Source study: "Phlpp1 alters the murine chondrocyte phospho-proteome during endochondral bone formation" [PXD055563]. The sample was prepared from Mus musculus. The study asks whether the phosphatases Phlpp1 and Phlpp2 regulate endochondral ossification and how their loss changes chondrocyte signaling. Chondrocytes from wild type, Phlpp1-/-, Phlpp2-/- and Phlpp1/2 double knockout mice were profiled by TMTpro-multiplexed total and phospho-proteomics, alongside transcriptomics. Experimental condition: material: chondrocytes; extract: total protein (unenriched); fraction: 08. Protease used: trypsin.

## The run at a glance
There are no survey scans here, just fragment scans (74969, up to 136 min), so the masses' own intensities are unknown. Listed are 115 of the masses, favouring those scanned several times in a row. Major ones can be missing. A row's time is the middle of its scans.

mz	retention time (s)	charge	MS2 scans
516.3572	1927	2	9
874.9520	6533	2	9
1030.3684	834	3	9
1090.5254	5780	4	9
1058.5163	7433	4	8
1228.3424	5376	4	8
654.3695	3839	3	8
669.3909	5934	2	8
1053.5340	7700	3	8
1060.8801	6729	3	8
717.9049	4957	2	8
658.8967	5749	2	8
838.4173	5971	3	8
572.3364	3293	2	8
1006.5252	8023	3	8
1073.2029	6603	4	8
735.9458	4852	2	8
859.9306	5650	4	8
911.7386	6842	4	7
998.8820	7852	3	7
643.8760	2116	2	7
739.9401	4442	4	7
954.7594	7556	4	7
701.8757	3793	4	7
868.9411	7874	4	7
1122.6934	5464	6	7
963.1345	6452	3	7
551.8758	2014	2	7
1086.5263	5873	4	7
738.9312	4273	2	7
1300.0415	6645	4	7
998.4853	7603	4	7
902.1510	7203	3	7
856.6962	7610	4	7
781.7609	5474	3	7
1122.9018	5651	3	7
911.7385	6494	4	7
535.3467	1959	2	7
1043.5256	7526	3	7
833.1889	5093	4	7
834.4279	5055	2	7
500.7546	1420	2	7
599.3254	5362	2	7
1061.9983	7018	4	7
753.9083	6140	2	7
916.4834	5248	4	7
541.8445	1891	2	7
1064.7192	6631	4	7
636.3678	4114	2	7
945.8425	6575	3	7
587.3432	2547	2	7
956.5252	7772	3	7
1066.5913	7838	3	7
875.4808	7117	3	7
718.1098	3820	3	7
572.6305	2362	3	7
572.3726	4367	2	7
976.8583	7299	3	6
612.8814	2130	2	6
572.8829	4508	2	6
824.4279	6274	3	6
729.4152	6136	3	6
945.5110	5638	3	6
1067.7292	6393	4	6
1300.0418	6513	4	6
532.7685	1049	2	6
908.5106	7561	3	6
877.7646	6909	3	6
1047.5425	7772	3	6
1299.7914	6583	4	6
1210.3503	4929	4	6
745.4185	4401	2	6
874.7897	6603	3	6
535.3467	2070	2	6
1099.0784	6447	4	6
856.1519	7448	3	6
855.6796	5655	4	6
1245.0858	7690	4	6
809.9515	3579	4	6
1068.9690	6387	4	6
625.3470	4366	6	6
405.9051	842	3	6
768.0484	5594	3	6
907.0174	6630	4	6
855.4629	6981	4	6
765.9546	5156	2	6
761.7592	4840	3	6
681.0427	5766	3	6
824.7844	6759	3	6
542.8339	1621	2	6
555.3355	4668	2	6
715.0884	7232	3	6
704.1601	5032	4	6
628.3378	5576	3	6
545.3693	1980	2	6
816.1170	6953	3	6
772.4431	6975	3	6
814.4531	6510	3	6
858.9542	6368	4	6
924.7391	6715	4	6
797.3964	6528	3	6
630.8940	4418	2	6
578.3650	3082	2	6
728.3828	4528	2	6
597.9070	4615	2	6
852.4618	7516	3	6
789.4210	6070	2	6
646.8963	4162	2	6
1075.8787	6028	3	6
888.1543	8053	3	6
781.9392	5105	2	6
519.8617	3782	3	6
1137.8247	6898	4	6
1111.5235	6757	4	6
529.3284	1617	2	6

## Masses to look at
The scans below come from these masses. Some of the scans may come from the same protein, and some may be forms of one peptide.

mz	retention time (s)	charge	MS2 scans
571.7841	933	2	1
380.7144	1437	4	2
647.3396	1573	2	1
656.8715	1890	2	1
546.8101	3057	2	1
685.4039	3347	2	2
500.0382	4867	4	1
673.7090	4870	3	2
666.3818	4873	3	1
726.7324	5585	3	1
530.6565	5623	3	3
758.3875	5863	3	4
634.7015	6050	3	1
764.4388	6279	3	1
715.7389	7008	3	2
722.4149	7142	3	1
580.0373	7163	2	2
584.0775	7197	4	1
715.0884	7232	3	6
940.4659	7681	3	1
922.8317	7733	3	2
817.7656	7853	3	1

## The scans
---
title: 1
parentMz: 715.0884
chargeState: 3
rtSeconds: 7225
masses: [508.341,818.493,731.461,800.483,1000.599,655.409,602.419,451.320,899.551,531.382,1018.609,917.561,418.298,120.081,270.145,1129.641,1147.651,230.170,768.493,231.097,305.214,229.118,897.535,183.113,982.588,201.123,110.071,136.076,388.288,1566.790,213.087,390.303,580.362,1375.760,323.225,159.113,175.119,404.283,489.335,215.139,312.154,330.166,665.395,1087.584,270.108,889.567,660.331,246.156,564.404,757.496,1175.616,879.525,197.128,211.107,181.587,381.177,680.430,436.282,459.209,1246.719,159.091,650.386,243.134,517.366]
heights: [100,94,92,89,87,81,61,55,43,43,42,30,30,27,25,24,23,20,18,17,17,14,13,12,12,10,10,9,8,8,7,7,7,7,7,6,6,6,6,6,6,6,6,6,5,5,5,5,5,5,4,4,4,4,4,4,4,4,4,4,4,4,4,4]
Fragment assignments: 451.320 y1; 508.341 y2; 655.409 y3; 768.493 y4; 897.535 y5; 418.298 b1; 531.382 b2; 602.419 b3; 731.461 b4; 818.493 b5; 917.561 b6; 1018.609 b7; 1147.651 b8; 1246.719 b9; 1375.760 b10; 879.525 y5-H2O; 800.483 b5-H2O; 899.551 b6-H2O; 1000.599 b7-H2O; 1129.641 b8-H2O; 390.303 a1; 889.567 a6; 183.113 internal-VT-H2O; 201.123 internal-VT; 211.107 internal-EV-H2O; 213.087 internal-TE-H2O; 215.139 internal-EI-CO; 229.118 internal-EV; 231.097 internal-TE; 243.134 internal-EI; 312.154 internal-VTE-H2O; 330.166 internal-VTE; 459.209 internal-TEVE; 120.081 imm(F); 305.214 tag ion
Candidate: [+304.2071]-LLAESVTEVEIFGK[+304.2071]
Reliability: 99%

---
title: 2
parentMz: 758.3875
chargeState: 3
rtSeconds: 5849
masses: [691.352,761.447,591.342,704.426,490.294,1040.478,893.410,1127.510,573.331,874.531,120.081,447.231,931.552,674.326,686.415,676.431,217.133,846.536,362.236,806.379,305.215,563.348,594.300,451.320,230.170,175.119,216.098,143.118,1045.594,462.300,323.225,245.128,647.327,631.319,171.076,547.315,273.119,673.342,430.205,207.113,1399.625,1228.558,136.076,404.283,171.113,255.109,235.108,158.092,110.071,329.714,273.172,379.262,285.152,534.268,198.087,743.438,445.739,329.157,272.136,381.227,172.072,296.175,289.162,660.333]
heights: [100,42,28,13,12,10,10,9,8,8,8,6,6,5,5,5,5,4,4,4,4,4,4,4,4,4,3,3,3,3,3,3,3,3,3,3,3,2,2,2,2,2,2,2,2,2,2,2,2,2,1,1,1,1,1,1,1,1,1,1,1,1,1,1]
Fragment assignments: 175.119 y1; 289.162 y3; 447.231 y5; 594.300 y6; 691.352 y7; 806.379 y8; 893.410 y9; 1040.478 y10; 1127.510 y11; 1228.558 y12; 1399.625 y14; 362.236 b1; 490.294 b2; 591.342 b3; 704.426 b4; 761.447 b5; 874.531 b6; 931.552 b7; 1045.594 b8; 158.092 y1-NH3; 272.136 y3-NH3; 329.157 y4-NH3; 430.205 y5-NH3; 673.342 y7-H2O; 674.326 y7-NH3; 573.331 b3-H2O; 686.415 b4-H2O; 743.438 b5-H2O; 462.300 a2; 563.348 a3; 676.431 a4; 846.536 a6; 143.118 internal-LG-CO; 171.113 internal-LG; 172.072 internal-GN; 198.087 internal-NT-H2O; 207.113 internal-SF-CO; 216.098 internal-NT; 217.133 internal-PF-CO; 235.108 internal-SF; 245.128 internal-PF; 255.109 internal-GNT-H2O; 273.119 internal-GNT; 120.081 imm(F); 305.215 tag ion
Candidate: [+304.2071]-GQTLGLGNTSFSDPFTGGGR
Reliability: 99%

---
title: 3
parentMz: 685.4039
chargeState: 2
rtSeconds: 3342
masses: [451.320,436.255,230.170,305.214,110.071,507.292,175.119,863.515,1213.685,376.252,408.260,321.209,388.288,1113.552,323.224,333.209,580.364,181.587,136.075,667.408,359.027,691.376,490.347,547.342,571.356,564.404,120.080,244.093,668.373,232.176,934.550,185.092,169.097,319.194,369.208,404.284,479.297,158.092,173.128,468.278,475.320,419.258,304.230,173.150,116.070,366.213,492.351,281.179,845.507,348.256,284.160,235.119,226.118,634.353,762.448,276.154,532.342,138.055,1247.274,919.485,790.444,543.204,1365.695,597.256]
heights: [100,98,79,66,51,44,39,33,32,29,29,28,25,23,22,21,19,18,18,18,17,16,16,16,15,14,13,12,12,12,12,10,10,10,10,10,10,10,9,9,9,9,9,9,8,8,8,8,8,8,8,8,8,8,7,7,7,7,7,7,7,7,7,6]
Fragment assignments: 451.320 y1; 580.364 y2; 863.515 y5; 934.550 y6; 436.255 b1; 507.292 b2; 691.376 b4; 790.444 b5; 919.485 b6; 845.507 y5-H2O; 408.260 a1; 479.297 a2; 762.448 a5; 284.160 internal-PSV; 305.214 tag ion
Candidate: [+304.2071]-MAPSVEK[+304.2071]
Reliability: 99%

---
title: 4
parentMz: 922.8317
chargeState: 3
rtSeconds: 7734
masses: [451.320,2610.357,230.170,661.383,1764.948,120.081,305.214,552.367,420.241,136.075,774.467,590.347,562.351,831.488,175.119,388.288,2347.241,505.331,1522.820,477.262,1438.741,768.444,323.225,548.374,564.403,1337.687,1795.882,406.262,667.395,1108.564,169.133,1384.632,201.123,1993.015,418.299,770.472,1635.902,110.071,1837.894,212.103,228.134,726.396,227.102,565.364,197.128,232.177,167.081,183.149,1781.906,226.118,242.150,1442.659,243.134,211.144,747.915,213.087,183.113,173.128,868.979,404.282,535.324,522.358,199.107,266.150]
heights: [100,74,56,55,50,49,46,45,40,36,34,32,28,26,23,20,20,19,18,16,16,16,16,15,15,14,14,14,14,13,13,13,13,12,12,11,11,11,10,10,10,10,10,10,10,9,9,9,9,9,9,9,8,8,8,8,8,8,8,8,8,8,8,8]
Fragment assignments: no assignments
Candidate: no reliable match

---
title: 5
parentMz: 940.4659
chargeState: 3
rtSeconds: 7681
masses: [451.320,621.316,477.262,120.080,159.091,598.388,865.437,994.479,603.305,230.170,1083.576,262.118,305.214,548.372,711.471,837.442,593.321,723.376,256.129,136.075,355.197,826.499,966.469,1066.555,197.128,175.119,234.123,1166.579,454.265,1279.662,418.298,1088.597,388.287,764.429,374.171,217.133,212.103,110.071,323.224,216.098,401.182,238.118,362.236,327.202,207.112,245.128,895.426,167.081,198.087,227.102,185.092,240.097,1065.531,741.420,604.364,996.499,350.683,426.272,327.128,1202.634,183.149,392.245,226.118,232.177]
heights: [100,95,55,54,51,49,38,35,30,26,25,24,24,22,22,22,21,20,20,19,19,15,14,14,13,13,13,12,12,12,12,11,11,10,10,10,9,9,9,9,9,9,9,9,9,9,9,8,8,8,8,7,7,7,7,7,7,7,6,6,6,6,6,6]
Fragment assignments: 451.320 y1; 598.388 y2; 711.471 y3; 826.499 y4; 1088.597 y6; 1202.634 y7; 362.236 b1; 477.262 b2; 621.316 b4; 865.437 b6; 994.479 b7; 723.376 y9-H2O^2; 603.305 b4-H2O; 593.321 a4; 837.442 a6; 167.081 internal-SP-H2O; 185.092 internal-SP; 198.087 internal-QS-H2O; 216.098 internal-QS; 217.133 internal-PF-CO; 234.123 internal-FN-CO; 245.128 internal-PF; 262.118 internal-FN; 374.171 internal-PFE; 120.080 imm(F); 305.214 tag ion
Candidate: [+304.2071]-GN[+0.9840]GSPFEQSFNFNFDDLFK[+304.2071]
Reliability: 99%

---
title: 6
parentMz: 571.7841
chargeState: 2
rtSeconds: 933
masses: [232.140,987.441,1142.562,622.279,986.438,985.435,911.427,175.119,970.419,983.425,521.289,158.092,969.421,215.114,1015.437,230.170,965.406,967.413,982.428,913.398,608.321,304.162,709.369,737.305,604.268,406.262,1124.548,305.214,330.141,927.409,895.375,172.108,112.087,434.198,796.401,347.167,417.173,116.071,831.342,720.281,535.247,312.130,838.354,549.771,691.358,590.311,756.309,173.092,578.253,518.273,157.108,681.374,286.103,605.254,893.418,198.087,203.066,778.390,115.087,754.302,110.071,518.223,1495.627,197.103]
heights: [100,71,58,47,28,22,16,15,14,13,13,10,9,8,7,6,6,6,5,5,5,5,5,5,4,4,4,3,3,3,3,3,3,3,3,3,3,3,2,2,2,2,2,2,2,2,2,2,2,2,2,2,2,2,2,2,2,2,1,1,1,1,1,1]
Fragment assignments: 175.119 y1; 232.140 y2; 347.167 y3; 434.198 y4; 535.247 y5; 622.279 y6; 737.305 y7; 406.262 b1; 521.289 b2; 608.321 b3; 709.369 b4; 796.401 b5; 911.427 b6; 157.108 y1-H2O; 158.092 y1-NH3; 215.114 y2-NH3; 330.141 y3-NH3; 417.173 y4-NH3; 518.223 y5-NH3; 604.268 y6-H2O; 605.254 y6-NH3; 720.281 y7-NH3; 590.311 b3-H2O; 691.358 b4-H2O; 778.390 b5-H2O; 893.418 b6-H2O; 681.374 a4; 1142.562 precursor; 203.066 internal-DS; 112.087 imm(R-NH3); 305.214 tag ion
Candidate: [+304.2071]-TDSTSDGR
Reliability: 99%

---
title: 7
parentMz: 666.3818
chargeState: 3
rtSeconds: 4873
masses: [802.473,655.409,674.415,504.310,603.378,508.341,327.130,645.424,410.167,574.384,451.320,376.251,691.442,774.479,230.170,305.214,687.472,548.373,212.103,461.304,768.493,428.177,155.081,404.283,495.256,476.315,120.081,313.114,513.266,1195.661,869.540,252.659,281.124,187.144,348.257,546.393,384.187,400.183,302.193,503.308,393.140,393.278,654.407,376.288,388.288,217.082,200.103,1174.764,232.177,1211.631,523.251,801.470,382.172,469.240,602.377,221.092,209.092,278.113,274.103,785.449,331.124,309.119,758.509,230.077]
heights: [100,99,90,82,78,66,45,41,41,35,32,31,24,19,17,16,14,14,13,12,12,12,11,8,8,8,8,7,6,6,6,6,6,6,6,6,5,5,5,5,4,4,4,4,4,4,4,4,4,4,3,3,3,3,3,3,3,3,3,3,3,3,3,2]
Fragment assignments: 451.320 y1; 508.341 y2; 655.409 y3; 768.493 y4; 869.540 y5; 1195.661 y9; 376.251 b1; 504.310 b2; 603.378 b3; 674.415 b4; 802.473 b5; 785.449 b5-NH3; 1211.631 b10-H2O; 348.257 a1; 476.315 a2; 774.479 a5; 155.081 internal-PG; 200.103 internal-AQ; 212.103 internal-PGG; 217.082 internal-DT; 230.077 internal-GGD; 274.103 internal-GDT; 327.130 internal-PGGD; 331.124 internal-GGDT; 428.177 internal-PGGDT; 120.081 imm(F); 305.214 tag ion
Candidate: [+304.2071]-AQVAQPGGDTIFGK[+304.2071]
Reliability: 99%
Likely also present: [+304.2071]-VGIIPPK[+304.2071] (2+, m/z 666.45): 461.304 b2; 548.373 y2; 574.384 b3; 645.424 y3; 687.472 b4; 758.509 y4

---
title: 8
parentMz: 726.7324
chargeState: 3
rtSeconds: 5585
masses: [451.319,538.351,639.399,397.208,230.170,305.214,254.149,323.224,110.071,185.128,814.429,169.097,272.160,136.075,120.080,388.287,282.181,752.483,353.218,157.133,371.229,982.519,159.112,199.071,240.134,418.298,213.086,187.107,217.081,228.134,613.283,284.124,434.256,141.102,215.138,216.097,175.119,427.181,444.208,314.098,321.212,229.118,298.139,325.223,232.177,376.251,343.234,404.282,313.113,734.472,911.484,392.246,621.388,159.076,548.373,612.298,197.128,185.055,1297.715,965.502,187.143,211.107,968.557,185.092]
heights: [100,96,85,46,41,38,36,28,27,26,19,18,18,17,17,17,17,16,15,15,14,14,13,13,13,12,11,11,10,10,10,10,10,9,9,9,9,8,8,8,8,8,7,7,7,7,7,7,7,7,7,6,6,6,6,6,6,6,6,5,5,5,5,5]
Fragment assignments: 451.319 y1; 538.351 y2; 639.399 y3; 752.483 y4; 968.557 y6; 185.128 b2; 272.160 b3; 371.229 b4; 814.429 b8; 911.484 b9; 982.519 b10; 621.388 y3-H2O; 734.472 y4-H2O; 254.149 b3-H2O; 353.218 b4-H2O; 965.502 b10-NH3; 157.133 a2; 343.234 a4; 141.102 internal-PA-CO; 159.076 internal-AS; 159.112 internal-SV-CO; 169.097 internal-PA; 185.092 internal-DP-CO; 187.107 internal-SV; 187.143 internal-LT-CO; 197.128 internal-LT-H2O; 199.071 internal-TD-H2O; 213.086 internal-DP; 215.138 internal-LT; 216.097 internal-NT; 217.081 internal-TD; 228.134 internal-LN; 229.118 internal-LD; 282.181 internal-PAL; 284.124 internal-DPA; 397.208 internal-DPAL; 444.208 internal-LNTD; 613.283 internal-PALDSE; 305.214 tag ion
Candidate: LASVLNTDPALDSELTSK[+304.2071]
Reliability: 99%

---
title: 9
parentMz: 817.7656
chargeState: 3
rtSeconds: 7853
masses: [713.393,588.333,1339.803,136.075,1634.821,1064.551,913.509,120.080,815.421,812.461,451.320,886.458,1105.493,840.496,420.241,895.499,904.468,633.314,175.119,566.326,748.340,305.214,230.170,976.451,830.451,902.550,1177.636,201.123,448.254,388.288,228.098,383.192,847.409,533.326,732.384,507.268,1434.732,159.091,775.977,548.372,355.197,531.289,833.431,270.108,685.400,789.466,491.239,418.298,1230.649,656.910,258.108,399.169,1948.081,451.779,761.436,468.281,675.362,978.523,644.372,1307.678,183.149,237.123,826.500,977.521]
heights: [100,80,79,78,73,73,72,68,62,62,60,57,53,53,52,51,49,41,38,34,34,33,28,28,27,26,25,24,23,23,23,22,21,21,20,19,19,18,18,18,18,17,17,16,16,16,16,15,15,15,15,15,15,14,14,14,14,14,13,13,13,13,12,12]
Fragment assignments: 175.119 y1; 531.289 y4; 644.372 y5; 830.451 y6; 977.521 y7; 1064.551 y8; 1177.636 y9; 1434.732 y11; 420.241 b1; 588.333 b3; 675.362 b4; 732.384 b5; 833.431 b6; 904.468 b7; 815.421 b6-H2O; 886.458 b7-H2O; 120.080 imm(F); 159.091 imm(W); 305.214 tag ion; 978.523 y7+i
Candidate: [+304.2071]-DPASGTALQEISFWLNLER
Reliability: 99%

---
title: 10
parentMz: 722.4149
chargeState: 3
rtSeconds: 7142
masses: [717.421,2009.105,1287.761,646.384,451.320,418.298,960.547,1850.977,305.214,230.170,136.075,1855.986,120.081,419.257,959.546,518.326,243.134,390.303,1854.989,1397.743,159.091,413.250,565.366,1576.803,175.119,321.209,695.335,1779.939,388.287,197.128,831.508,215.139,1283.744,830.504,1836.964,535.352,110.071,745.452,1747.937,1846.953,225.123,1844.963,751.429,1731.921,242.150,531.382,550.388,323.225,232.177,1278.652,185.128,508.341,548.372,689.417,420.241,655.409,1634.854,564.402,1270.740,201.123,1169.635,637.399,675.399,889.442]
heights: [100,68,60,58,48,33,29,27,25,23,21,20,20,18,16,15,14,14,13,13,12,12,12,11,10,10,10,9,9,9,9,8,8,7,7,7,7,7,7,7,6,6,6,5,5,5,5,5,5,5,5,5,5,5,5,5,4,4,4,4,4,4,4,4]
Relative to scan 1, this peptide measures about 21.98 Da heavier. Shared peaks include that scan's b1, b2, y1, y2 and y3. Shifted by that mass: scan 1's b8 to 1169.635, b10 to 1397.743.
Fragment assignments: 451.320 y1; 508.341 y2; 655.409 y3; 1634.854 y12; 1747.937 y13; 418.298 b1; 531.382 b2; 1169.635 b8; 1397.743 b10; 637.399 y3-H2O; 390.303 a1; 120.081 imm(F); 305.214 tag ion
Candidate: [+304.2071]-LLAESVTEVEIFGK[+304.2071] + a sodium ion in place of a proton (+21.982 Da) (site open)
Reliability: 90%

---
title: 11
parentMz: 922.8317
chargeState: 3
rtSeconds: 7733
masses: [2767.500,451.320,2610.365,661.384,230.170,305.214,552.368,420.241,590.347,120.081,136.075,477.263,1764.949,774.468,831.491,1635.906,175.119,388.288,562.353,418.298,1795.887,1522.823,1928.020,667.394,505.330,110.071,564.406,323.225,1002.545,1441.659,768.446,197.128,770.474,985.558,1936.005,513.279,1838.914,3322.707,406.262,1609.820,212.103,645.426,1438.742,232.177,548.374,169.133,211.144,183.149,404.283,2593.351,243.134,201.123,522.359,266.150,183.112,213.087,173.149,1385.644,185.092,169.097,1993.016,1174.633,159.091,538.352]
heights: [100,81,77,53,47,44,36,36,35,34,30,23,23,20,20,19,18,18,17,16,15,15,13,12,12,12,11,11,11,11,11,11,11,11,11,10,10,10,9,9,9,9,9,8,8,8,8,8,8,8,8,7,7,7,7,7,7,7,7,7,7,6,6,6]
Fragment assignments: no assignments
Candidate: not identified

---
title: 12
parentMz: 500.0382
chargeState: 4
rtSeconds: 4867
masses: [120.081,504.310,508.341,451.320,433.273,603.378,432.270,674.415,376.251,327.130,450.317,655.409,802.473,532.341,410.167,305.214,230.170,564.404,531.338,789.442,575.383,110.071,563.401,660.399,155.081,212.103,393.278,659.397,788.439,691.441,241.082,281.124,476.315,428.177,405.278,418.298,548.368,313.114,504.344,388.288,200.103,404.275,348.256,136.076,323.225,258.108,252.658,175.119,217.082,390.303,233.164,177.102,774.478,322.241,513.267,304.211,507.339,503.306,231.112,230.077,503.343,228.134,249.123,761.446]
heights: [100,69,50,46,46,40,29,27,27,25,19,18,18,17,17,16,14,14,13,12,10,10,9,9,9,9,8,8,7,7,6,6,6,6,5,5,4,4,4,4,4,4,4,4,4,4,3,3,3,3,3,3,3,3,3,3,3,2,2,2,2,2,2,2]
The same neutral mass as scan 7, in a different charge state and at about the same time. Shared peaks include that scan's b1, b2, b3, b4, b5, y1, y2 and y3.
Fragment assignments: 451.320 y1; 508.341 y2; 655.409 y3; 376.251 b1; 504.310 b2; 603.378 b3; 674.415 b4; 802.473 b5; 348.256 a1; 476.315 a2; 575.383 a3; 774.478 a5; 155.081 internal-PG; 200.103 internal-AQ; 212.103 internal-PGG; 217.082 internal-DT; 228.134 internal-QV; 230.077 internal-GGD; 327.130 internal-PGGD; 428.177 internal-PGGDT; 120.081 imm(F); 305.214 tag ion
Candidate: [+304.2071]-AQVAQPGGDTIFGK[+304.2071]
Reliability: 99%

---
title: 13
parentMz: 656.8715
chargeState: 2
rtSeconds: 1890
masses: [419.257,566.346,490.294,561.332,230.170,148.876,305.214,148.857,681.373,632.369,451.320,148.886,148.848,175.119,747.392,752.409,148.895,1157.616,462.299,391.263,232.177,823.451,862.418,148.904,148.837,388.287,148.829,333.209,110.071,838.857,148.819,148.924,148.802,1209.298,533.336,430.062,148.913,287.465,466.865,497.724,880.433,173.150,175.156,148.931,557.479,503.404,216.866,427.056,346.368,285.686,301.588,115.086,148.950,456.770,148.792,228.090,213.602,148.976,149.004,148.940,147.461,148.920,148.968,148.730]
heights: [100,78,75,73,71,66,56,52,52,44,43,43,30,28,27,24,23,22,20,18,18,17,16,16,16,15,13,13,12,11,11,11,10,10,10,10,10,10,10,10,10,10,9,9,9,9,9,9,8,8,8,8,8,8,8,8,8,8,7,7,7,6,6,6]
Fragment assignments: 451.320 y1; 566.346 y2; 681.373 y3; 752.409 y4; 823.451 y5; 419.257 b1; 490.294 b2; 561.332 b3; 632.369 b4; 747.392 b5; 862.418 b6; 391.263 a1; 462.299 a2; 533.336 a3; 305.214 tag ion
Candidate: [+304.2071]-NAAAN[+0.9840]DK[+304.2071]
Reliability: 99%

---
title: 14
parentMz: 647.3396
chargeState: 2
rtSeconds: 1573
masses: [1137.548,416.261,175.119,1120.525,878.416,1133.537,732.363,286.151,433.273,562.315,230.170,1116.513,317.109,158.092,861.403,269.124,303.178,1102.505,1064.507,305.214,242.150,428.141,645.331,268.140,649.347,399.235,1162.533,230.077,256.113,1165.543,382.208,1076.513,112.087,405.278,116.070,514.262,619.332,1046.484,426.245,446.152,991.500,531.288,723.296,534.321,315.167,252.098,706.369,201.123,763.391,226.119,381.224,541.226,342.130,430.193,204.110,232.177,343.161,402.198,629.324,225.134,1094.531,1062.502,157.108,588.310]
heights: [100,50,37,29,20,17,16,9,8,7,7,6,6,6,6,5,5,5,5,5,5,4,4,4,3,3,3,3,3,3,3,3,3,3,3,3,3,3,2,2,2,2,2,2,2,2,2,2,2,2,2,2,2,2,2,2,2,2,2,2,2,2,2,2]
Fragment assignments: 175.119 y1; 303.178 y2; 416.261 y3; 531.288 y4; 588.310 y5; 645.331 y6; 732.363 y7; 861.403 y8; 433.273 b1; 562.315 b2; 649.347 b3; 706.369 b4; 763.391 b5; 878.416 b6; 991.500 b7; 157.108 y1-H2O; 158.092 y1-NH3; 286.151 y2-NH3; 399.235 y3-NH3; 514.262 y4-NH3; 405.278 a1; 534.321 a2; 230.077 internal-GGD; 242.150 internal-LQ; 317.109 internal-SGGD; 343.161 internal-GGDL; 112.087 imm(R-NH3); 305.214 tag ion
Candidate: [+304.2071]-QESGGDLQR
Reliability: 99%

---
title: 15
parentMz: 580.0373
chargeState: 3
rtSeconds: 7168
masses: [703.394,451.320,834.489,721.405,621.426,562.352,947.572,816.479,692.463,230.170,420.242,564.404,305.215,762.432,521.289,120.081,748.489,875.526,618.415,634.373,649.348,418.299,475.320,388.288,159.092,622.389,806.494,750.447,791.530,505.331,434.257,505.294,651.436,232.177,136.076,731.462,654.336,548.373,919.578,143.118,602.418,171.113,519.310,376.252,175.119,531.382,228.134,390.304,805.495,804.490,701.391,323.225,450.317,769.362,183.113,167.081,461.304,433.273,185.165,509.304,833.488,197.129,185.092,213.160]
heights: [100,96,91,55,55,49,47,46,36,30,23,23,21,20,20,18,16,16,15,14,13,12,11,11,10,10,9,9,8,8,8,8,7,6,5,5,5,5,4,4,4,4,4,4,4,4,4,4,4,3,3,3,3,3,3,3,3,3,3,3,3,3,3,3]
Fragment assignments: 451.320 y1; 564.404 y2; 621.426 y3; 692.463 y4; 791.530 y5; 420.242 b1; 521.289 b2; 634.373 b3; 721.405 b4; 834.489 b5; 947.572 b6; 703.394 b4-H2O; 816.479 b5-H2O; 806.494 a5; 919.578 a6; 143.118 internal-VA-CO; 171.113 internal-VA; 185.165 internal-LV-CO; 213.160 internal-LV; 228.134 internal-VAG; 305.215 tag ion
Candidate: [+304.2071]-N[+0.9840]TISLLVAGLK[+304.2071]
Reliability: 99%

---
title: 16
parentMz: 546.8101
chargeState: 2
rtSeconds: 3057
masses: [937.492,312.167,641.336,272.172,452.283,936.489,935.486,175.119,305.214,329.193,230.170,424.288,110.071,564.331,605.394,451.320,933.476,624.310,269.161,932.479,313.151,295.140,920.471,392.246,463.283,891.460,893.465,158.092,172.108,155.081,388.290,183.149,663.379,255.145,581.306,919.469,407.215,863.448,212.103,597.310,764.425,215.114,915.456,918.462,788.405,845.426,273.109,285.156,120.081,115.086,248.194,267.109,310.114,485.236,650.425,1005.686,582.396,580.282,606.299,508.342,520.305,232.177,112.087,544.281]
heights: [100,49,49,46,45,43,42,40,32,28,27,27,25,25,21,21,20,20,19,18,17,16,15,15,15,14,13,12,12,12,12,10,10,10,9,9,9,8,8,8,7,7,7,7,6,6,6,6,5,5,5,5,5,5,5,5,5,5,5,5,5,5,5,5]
Fragment assignments: 175.119 y1; 329.193 y3; 544.281 y6; 641.336 y7; 452.283 b1; 663.379 b4; 764.425 b5; 158.092 y1-NH3; 215.114 y2-NH3; 312.167 y3-NH3; 624.310 y7-NH3; 424.288 a1; 212.103 internal-PGG; 313.151 internal-PGGT; 112.087 imm(R-NH3); 120.081 imm(F); 305.214 tag ion
Candidate: [+304.2071]-FPGGTPGR
Reliability: 99%

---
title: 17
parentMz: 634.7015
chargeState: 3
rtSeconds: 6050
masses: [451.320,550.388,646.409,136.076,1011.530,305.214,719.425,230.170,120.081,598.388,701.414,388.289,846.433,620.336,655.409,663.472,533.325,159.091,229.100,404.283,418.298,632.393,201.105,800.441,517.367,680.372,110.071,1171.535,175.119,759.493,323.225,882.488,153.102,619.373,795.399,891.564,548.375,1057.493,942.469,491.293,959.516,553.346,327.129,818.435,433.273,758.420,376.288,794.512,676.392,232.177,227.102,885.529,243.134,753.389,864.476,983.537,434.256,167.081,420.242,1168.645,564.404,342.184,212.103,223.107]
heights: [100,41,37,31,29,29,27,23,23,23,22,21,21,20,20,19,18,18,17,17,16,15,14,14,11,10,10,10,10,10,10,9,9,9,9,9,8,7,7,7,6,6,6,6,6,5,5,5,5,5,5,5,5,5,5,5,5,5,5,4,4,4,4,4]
Fragment assignments: 451.320 y1; 550.388 y2; 663.472 y3; 794.512 y4; 891.564 y5; 418.298 b1; 533.325 b2; 632.393 b3; 719.425 b4; 882.488 b5; 1011.530 b6; 701.414 b4-H2O; 864.476 b5-H2O; 983.537 a6; 342.184 internal-PMI; 136.076 imm(Y); 305.214 tag ion
Candidate: [+304.2071]-LDVSYEPMIVK[+304.2071]
Reliability: 99%

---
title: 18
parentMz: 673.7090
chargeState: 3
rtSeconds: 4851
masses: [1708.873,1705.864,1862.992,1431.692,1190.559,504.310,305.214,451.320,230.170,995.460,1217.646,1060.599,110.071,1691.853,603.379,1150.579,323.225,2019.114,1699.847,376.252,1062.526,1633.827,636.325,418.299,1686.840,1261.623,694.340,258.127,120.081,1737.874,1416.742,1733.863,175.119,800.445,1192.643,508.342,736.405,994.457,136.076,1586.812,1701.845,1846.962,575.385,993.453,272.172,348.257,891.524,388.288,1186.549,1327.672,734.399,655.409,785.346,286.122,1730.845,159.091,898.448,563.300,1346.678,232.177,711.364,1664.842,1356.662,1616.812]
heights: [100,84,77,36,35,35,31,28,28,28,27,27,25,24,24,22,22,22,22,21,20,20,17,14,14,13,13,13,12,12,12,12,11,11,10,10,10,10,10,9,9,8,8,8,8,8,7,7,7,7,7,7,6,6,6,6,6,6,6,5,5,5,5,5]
Relative to scan 12, the neutral mass is about 21.98 Da heavier. Shared peaks include scan 12's b1, b2, b3, y1, y2 and y3.
Fragment assignments: 451.320 y1; 508.342 y2; 655.409 y3; 1217.646 y9; 1416.742 y11; 376.252 b1; 504.310 b2; 603.379 b3; 1150.579 b9; 348.257 a1; 575.385 a3; 2019.114 precursor; 120.081 imm(F); 305.214 tag ion
Candidate: [+304.2071]-AQVAQPGGDTIFGK[+304.2071] with a sodium ion in place of a proton (+21.982 Da); the site is not settled
Reliability: 90%

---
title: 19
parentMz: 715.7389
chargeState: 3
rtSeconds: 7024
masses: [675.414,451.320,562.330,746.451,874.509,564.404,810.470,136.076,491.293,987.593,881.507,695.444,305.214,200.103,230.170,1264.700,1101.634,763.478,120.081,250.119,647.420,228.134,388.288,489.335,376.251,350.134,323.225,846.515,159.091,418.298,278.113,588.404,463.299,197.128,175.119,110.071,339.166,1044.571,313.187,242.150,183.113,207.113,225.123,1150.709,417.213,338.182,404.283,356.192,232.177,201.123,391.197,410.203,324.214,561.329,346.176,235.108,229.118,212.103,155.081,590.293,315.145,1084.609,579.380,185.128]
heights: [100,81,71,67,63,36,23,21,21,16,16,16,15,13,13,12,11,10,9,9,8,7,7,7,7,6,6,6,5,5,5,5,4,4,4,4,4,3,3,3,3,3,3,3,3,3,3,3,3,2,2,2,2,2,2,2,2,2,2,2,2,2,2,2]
Fragment assignments: 451.320 y1; 564.404 y2; 695.444 y3; 810.470 y4; 881.507 y5; 1044.571 y6; 491.293 b1; 562.330 b2; 675.414 b3; 746.451 b4; 874.509 b5; 987.593 b6; 1101.634 b7; 1264.700 b8; 1084.609 b7-NH3; 463.299 a1; 647.420 a3; 846.515 a5; 185.128 internal-AI; 200.103 internal-AQ; 207.113 internal-YA-CO; 228.134 internal-LN; 235.108 internal-YA; 242.150 internal-QL; 250.119 internal-NY-CO; 278.113 internal-NY; 313.187 internal-IAQ; 350.134 internal-YAD; 356.192 internal-QLN; 391.197 internal-LNY; 136.076 imm(Y); 159.091 imm(W); 305.214 tag ion
Candidate: [+304.2071]-WAIAQLNYADMLK[+304.2071]
Reliability: 99%

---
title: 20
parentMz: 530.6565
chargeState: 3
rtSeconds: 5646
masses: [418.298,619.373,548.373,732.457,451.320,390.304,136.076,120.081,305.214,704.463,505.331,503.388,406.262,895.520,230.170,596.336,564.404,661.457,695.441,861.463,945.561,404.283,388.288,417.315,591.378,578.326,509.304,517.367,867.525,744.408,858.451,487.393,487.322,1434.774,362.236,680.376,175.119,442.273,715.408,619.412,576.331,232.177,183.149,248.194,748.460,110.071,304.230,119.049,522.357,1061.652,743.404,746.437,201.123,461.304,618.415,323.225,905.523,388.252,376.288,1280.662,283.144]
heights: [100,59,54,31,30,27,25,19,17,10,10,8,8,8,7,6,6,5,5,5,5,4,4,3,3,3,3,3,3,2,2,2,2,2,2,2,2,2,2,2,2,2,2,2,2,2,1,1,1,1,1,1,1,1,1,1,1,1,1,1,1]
Fragment assignments: 451.320 y1; 548.373 y2; 695.441 y3; 406.262 b1; 505.331 b2; 619.373 b3; 732.457 b4; 895.520 b5; 487.322 b2-H2O; 591.378 a3; 704.463 a4; 867.525 a5; 120.081 imm(F); 136.076 imm(Y); 305.214 tag ion
Candidate: [+304.2071]-TVNIYFPK[+304.2071]
Reliability: 99%

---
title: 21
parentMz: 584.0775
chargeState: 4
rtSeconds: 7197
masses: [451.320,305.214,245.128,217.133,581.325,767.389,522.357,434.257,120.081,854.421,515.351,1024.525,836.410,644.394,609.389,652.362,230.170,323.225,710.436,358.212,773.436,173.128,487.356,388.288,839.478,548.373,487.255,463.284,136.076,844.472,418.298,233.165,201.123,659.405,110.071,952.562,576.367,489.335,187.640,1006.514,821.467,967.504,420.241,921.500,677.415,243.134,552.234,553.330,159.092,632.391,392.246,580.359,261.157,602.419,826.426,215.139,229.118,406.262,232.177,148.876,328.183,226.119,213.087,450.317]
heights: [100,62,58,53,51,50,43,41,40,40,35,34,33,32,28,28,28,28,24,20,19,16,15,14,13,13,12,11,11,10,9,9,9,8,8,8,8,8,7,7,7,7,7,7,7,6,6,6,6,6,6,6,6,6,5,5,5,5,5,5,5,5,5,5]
Fragment assignments: 451.320 y1; 522.357 y2; 609.389 y3; 710.436 y4; 839.478 y5; 420.241 y5^2; 952.562 y6; 434.257 b1; 581.325 b2; 652.362 b3; 767.389 b4; 854.421 b5; 967.504 b6; 1024.525 b7; 821.467 y5-H2O; 836.410 b5-H2O; 1006.514 b7-H2O; 406.262 a1; 553.330 a2; 826.426 a5; 173.128 internal-SL-CO; 201.123 internal-SL; 215.139 internal-LE-CO; 217.133 internal-PF-CO; 233.165 internal-FL-CO; 243.134 internal-LE; 245.128 internal-PF; 261.157 internal-FL; 358.212 internal-IPF; 487.255 internal-PFLE; 120.081 imm(F); 305.214 tag ion
Candidate: [+304.2071]-EFADSLGIPFLETSAK[+304.2071]
Reliability: 99%

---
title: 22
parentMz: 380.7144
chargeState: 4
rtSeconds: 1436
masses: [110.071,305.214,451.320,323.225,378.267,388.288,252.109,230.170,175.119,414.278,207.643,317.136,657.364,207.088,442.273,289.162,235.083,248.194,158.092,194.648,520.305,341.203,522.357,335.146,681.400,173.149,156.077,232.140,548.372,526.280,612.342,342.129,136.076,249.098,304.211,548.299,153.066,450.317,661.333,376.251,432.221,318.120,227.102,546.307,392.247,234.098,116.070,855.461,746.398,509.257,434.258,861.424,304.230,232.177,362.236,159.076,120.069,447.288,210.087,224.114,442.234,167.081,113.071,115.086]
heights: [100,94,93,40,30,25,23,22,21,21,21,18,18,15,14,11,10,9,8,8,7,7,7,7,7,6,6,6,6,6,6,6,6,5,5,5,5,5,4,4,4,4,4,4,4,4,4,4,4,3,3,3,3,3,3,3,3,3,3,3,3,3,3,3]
Fragment assignments: 451.320 y1; 522.357 y2; 442.273 b1; 657.364 b3; 442.234 b5^2; 414.278 a1; 342.129 internal-PED; 110.071 imm(H); 305.214 tag ion
Candidate: [+304.2071]-HNTPEDAK[+304.2071]
Reliability: 95%

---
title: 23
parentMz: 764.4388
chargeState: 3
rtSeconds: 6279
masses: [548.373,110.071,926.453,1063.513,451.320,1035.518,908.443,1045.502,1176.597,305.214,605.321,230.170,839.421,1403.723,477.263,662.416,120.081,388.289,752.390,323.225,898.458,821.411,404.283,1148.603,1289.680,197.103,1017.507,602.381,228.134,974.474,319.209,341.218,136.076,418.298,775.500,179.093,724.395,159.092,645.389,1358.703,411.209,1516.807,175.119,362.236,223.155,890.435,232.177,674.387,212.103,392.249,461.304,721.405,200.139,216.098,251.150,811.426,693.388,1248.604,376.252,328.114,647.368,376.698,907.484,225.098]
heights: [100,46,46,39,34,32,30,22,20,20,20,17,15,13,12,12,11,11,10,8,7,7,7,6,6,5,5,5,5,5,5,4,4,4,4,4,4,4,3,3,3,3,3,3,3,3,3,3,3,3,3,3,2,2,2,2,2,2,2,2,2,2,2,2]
Fragment assignments: 451.320 y1; 548.373 y2; 662.416 y3; 775.500 y4; 362.236 b1; 477.263 b2; 605.321 b3; 752.390 b4; 839.421 b5; 926.453 b6; 1063.513 b7; 1176.597 b8; 1289.680 b9; 1403.723 b10; 1516.807 b11; 645.389 y3-NH3; 821.411 b5-H2O; 908.443 b6-H2O; 1045.502 b7-H2O; 724.395 a4; 811.426 a5; 898.458 a6; 1035.518 a7; 1148.603 a8; 197.103 internal-SH-CO; 200.139 internal-IN-CO; 212.103 internal-NP; 223.155 internal-HL-CO; 225.098 internal-SH; 228.134 internal-IN; 251.150 internal-HL; 341.218 internal-LIN; 110.071 imm(H); 120.081 imm(F); 305.214 tag ion
Candidate: [+304.2071]-GDQFSSHLINLLNPK[+304.2071]
Reliability: 99%

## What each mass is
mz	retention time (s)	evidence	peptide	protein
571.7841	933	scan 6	[+304.2071]-TDSTSDGR	Dync1h1
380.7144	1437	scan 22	[+304.2071]-HNTPEDAK[+304.2071]	Stt3a
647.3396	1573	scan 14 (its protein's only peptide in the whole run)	[+304.2071]-QESGGDLQR	Itga3 (rests on one peptide)
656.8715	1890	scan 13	[+304.2071]-NAAAN[+0.9840]DK[+304.2071]	Dync1h1
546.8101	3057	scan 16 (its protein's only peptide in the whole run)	[+304.2071]-FPGGTPGR	Dnajc1 (rests on one peptide)
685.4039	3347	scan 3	[+304.2071]-MAPSVEK[+304.2071]	Dync1h1
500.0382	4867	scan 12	[+304.2071]-AQVAQPGGDTIFGK[+304.2071]	Hint1
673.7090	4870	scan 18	[+304.2071]-AQVAQPGGDTIFGK[+304.2071] with a sodium ion in place of a proton (+21.982 Da); the site is not settled	Hint1
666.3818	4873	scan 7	[+304.2071]-AQVAQPGGDTIFGK[+304.2071]	Hint1
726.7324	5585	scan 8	LASVLNTDPALDSELTSK[+304.2071]	Dpp3
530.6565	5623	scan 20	[+304.2071]-TVNIYFPK[+304.2071]	Plaa
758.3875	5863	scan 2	[+304.2071]-GQTLGLGNTSFSDPFTGGGR	Plaa
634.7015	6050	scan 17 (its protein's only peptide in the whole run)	[+304.2071]-LDVSYEPMIVK[+304.2071]	Mycbp2 (rests on one peptide)
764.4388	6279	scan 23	[+304.2071]-GDQFSSHLINLLNPK[+304.2071]	Plaa
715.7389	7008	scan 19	[+304.2071]-WAIAQLNYADMLK[+304.2071]	Dync1h1
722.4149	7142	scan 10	[+304.2071]-LLAESVTEVEIFGK[+304.2071], carrying a sodium ion in place of a proton (+21.982 Da) at an undetermined site	Dync1h1
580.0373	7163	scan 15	[+304.2071]-N[+0.9840]TISLLVAGLK[+304.2071]	Dync1h1
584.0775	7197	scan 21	[+304.2071]-EFADSLGIPFLETSAK[+304.2071]	Rab1a
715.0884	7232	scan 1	[+304.2071]-LLAESVTEVEIFGK[+304.2071]	Dync1h1
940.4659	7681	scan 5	[+304.2071]-GN[+0.9840]GSPFEQSFNFNFDDLFK[+304.2071]	Dnajb9
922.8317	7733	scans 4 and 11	unassigned	-
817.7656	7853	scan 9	[+304.2071]-DPASGTALQEISFWLNLER	Dync1h1

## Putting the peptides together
- Scans 1, 3, 6, 9, 10, 13, 15 and 19: 7 peptides of Cytoplasmic dynein 1 heavy chain 1 (Dync1h1, Q9JHU4). These scans cover residues 176-182, 263-281, 797-807, 1714-1727, 3231-3237, 3393-3405 and 4364-4371 of its 4644 residues.
- Scans 2, 20 and 23: 3 peptides of Phospholipase A-2-activating protein (Plaa, P27612). These scans cover residues 457-476, 530-537 and 635-649 of its 794 residues.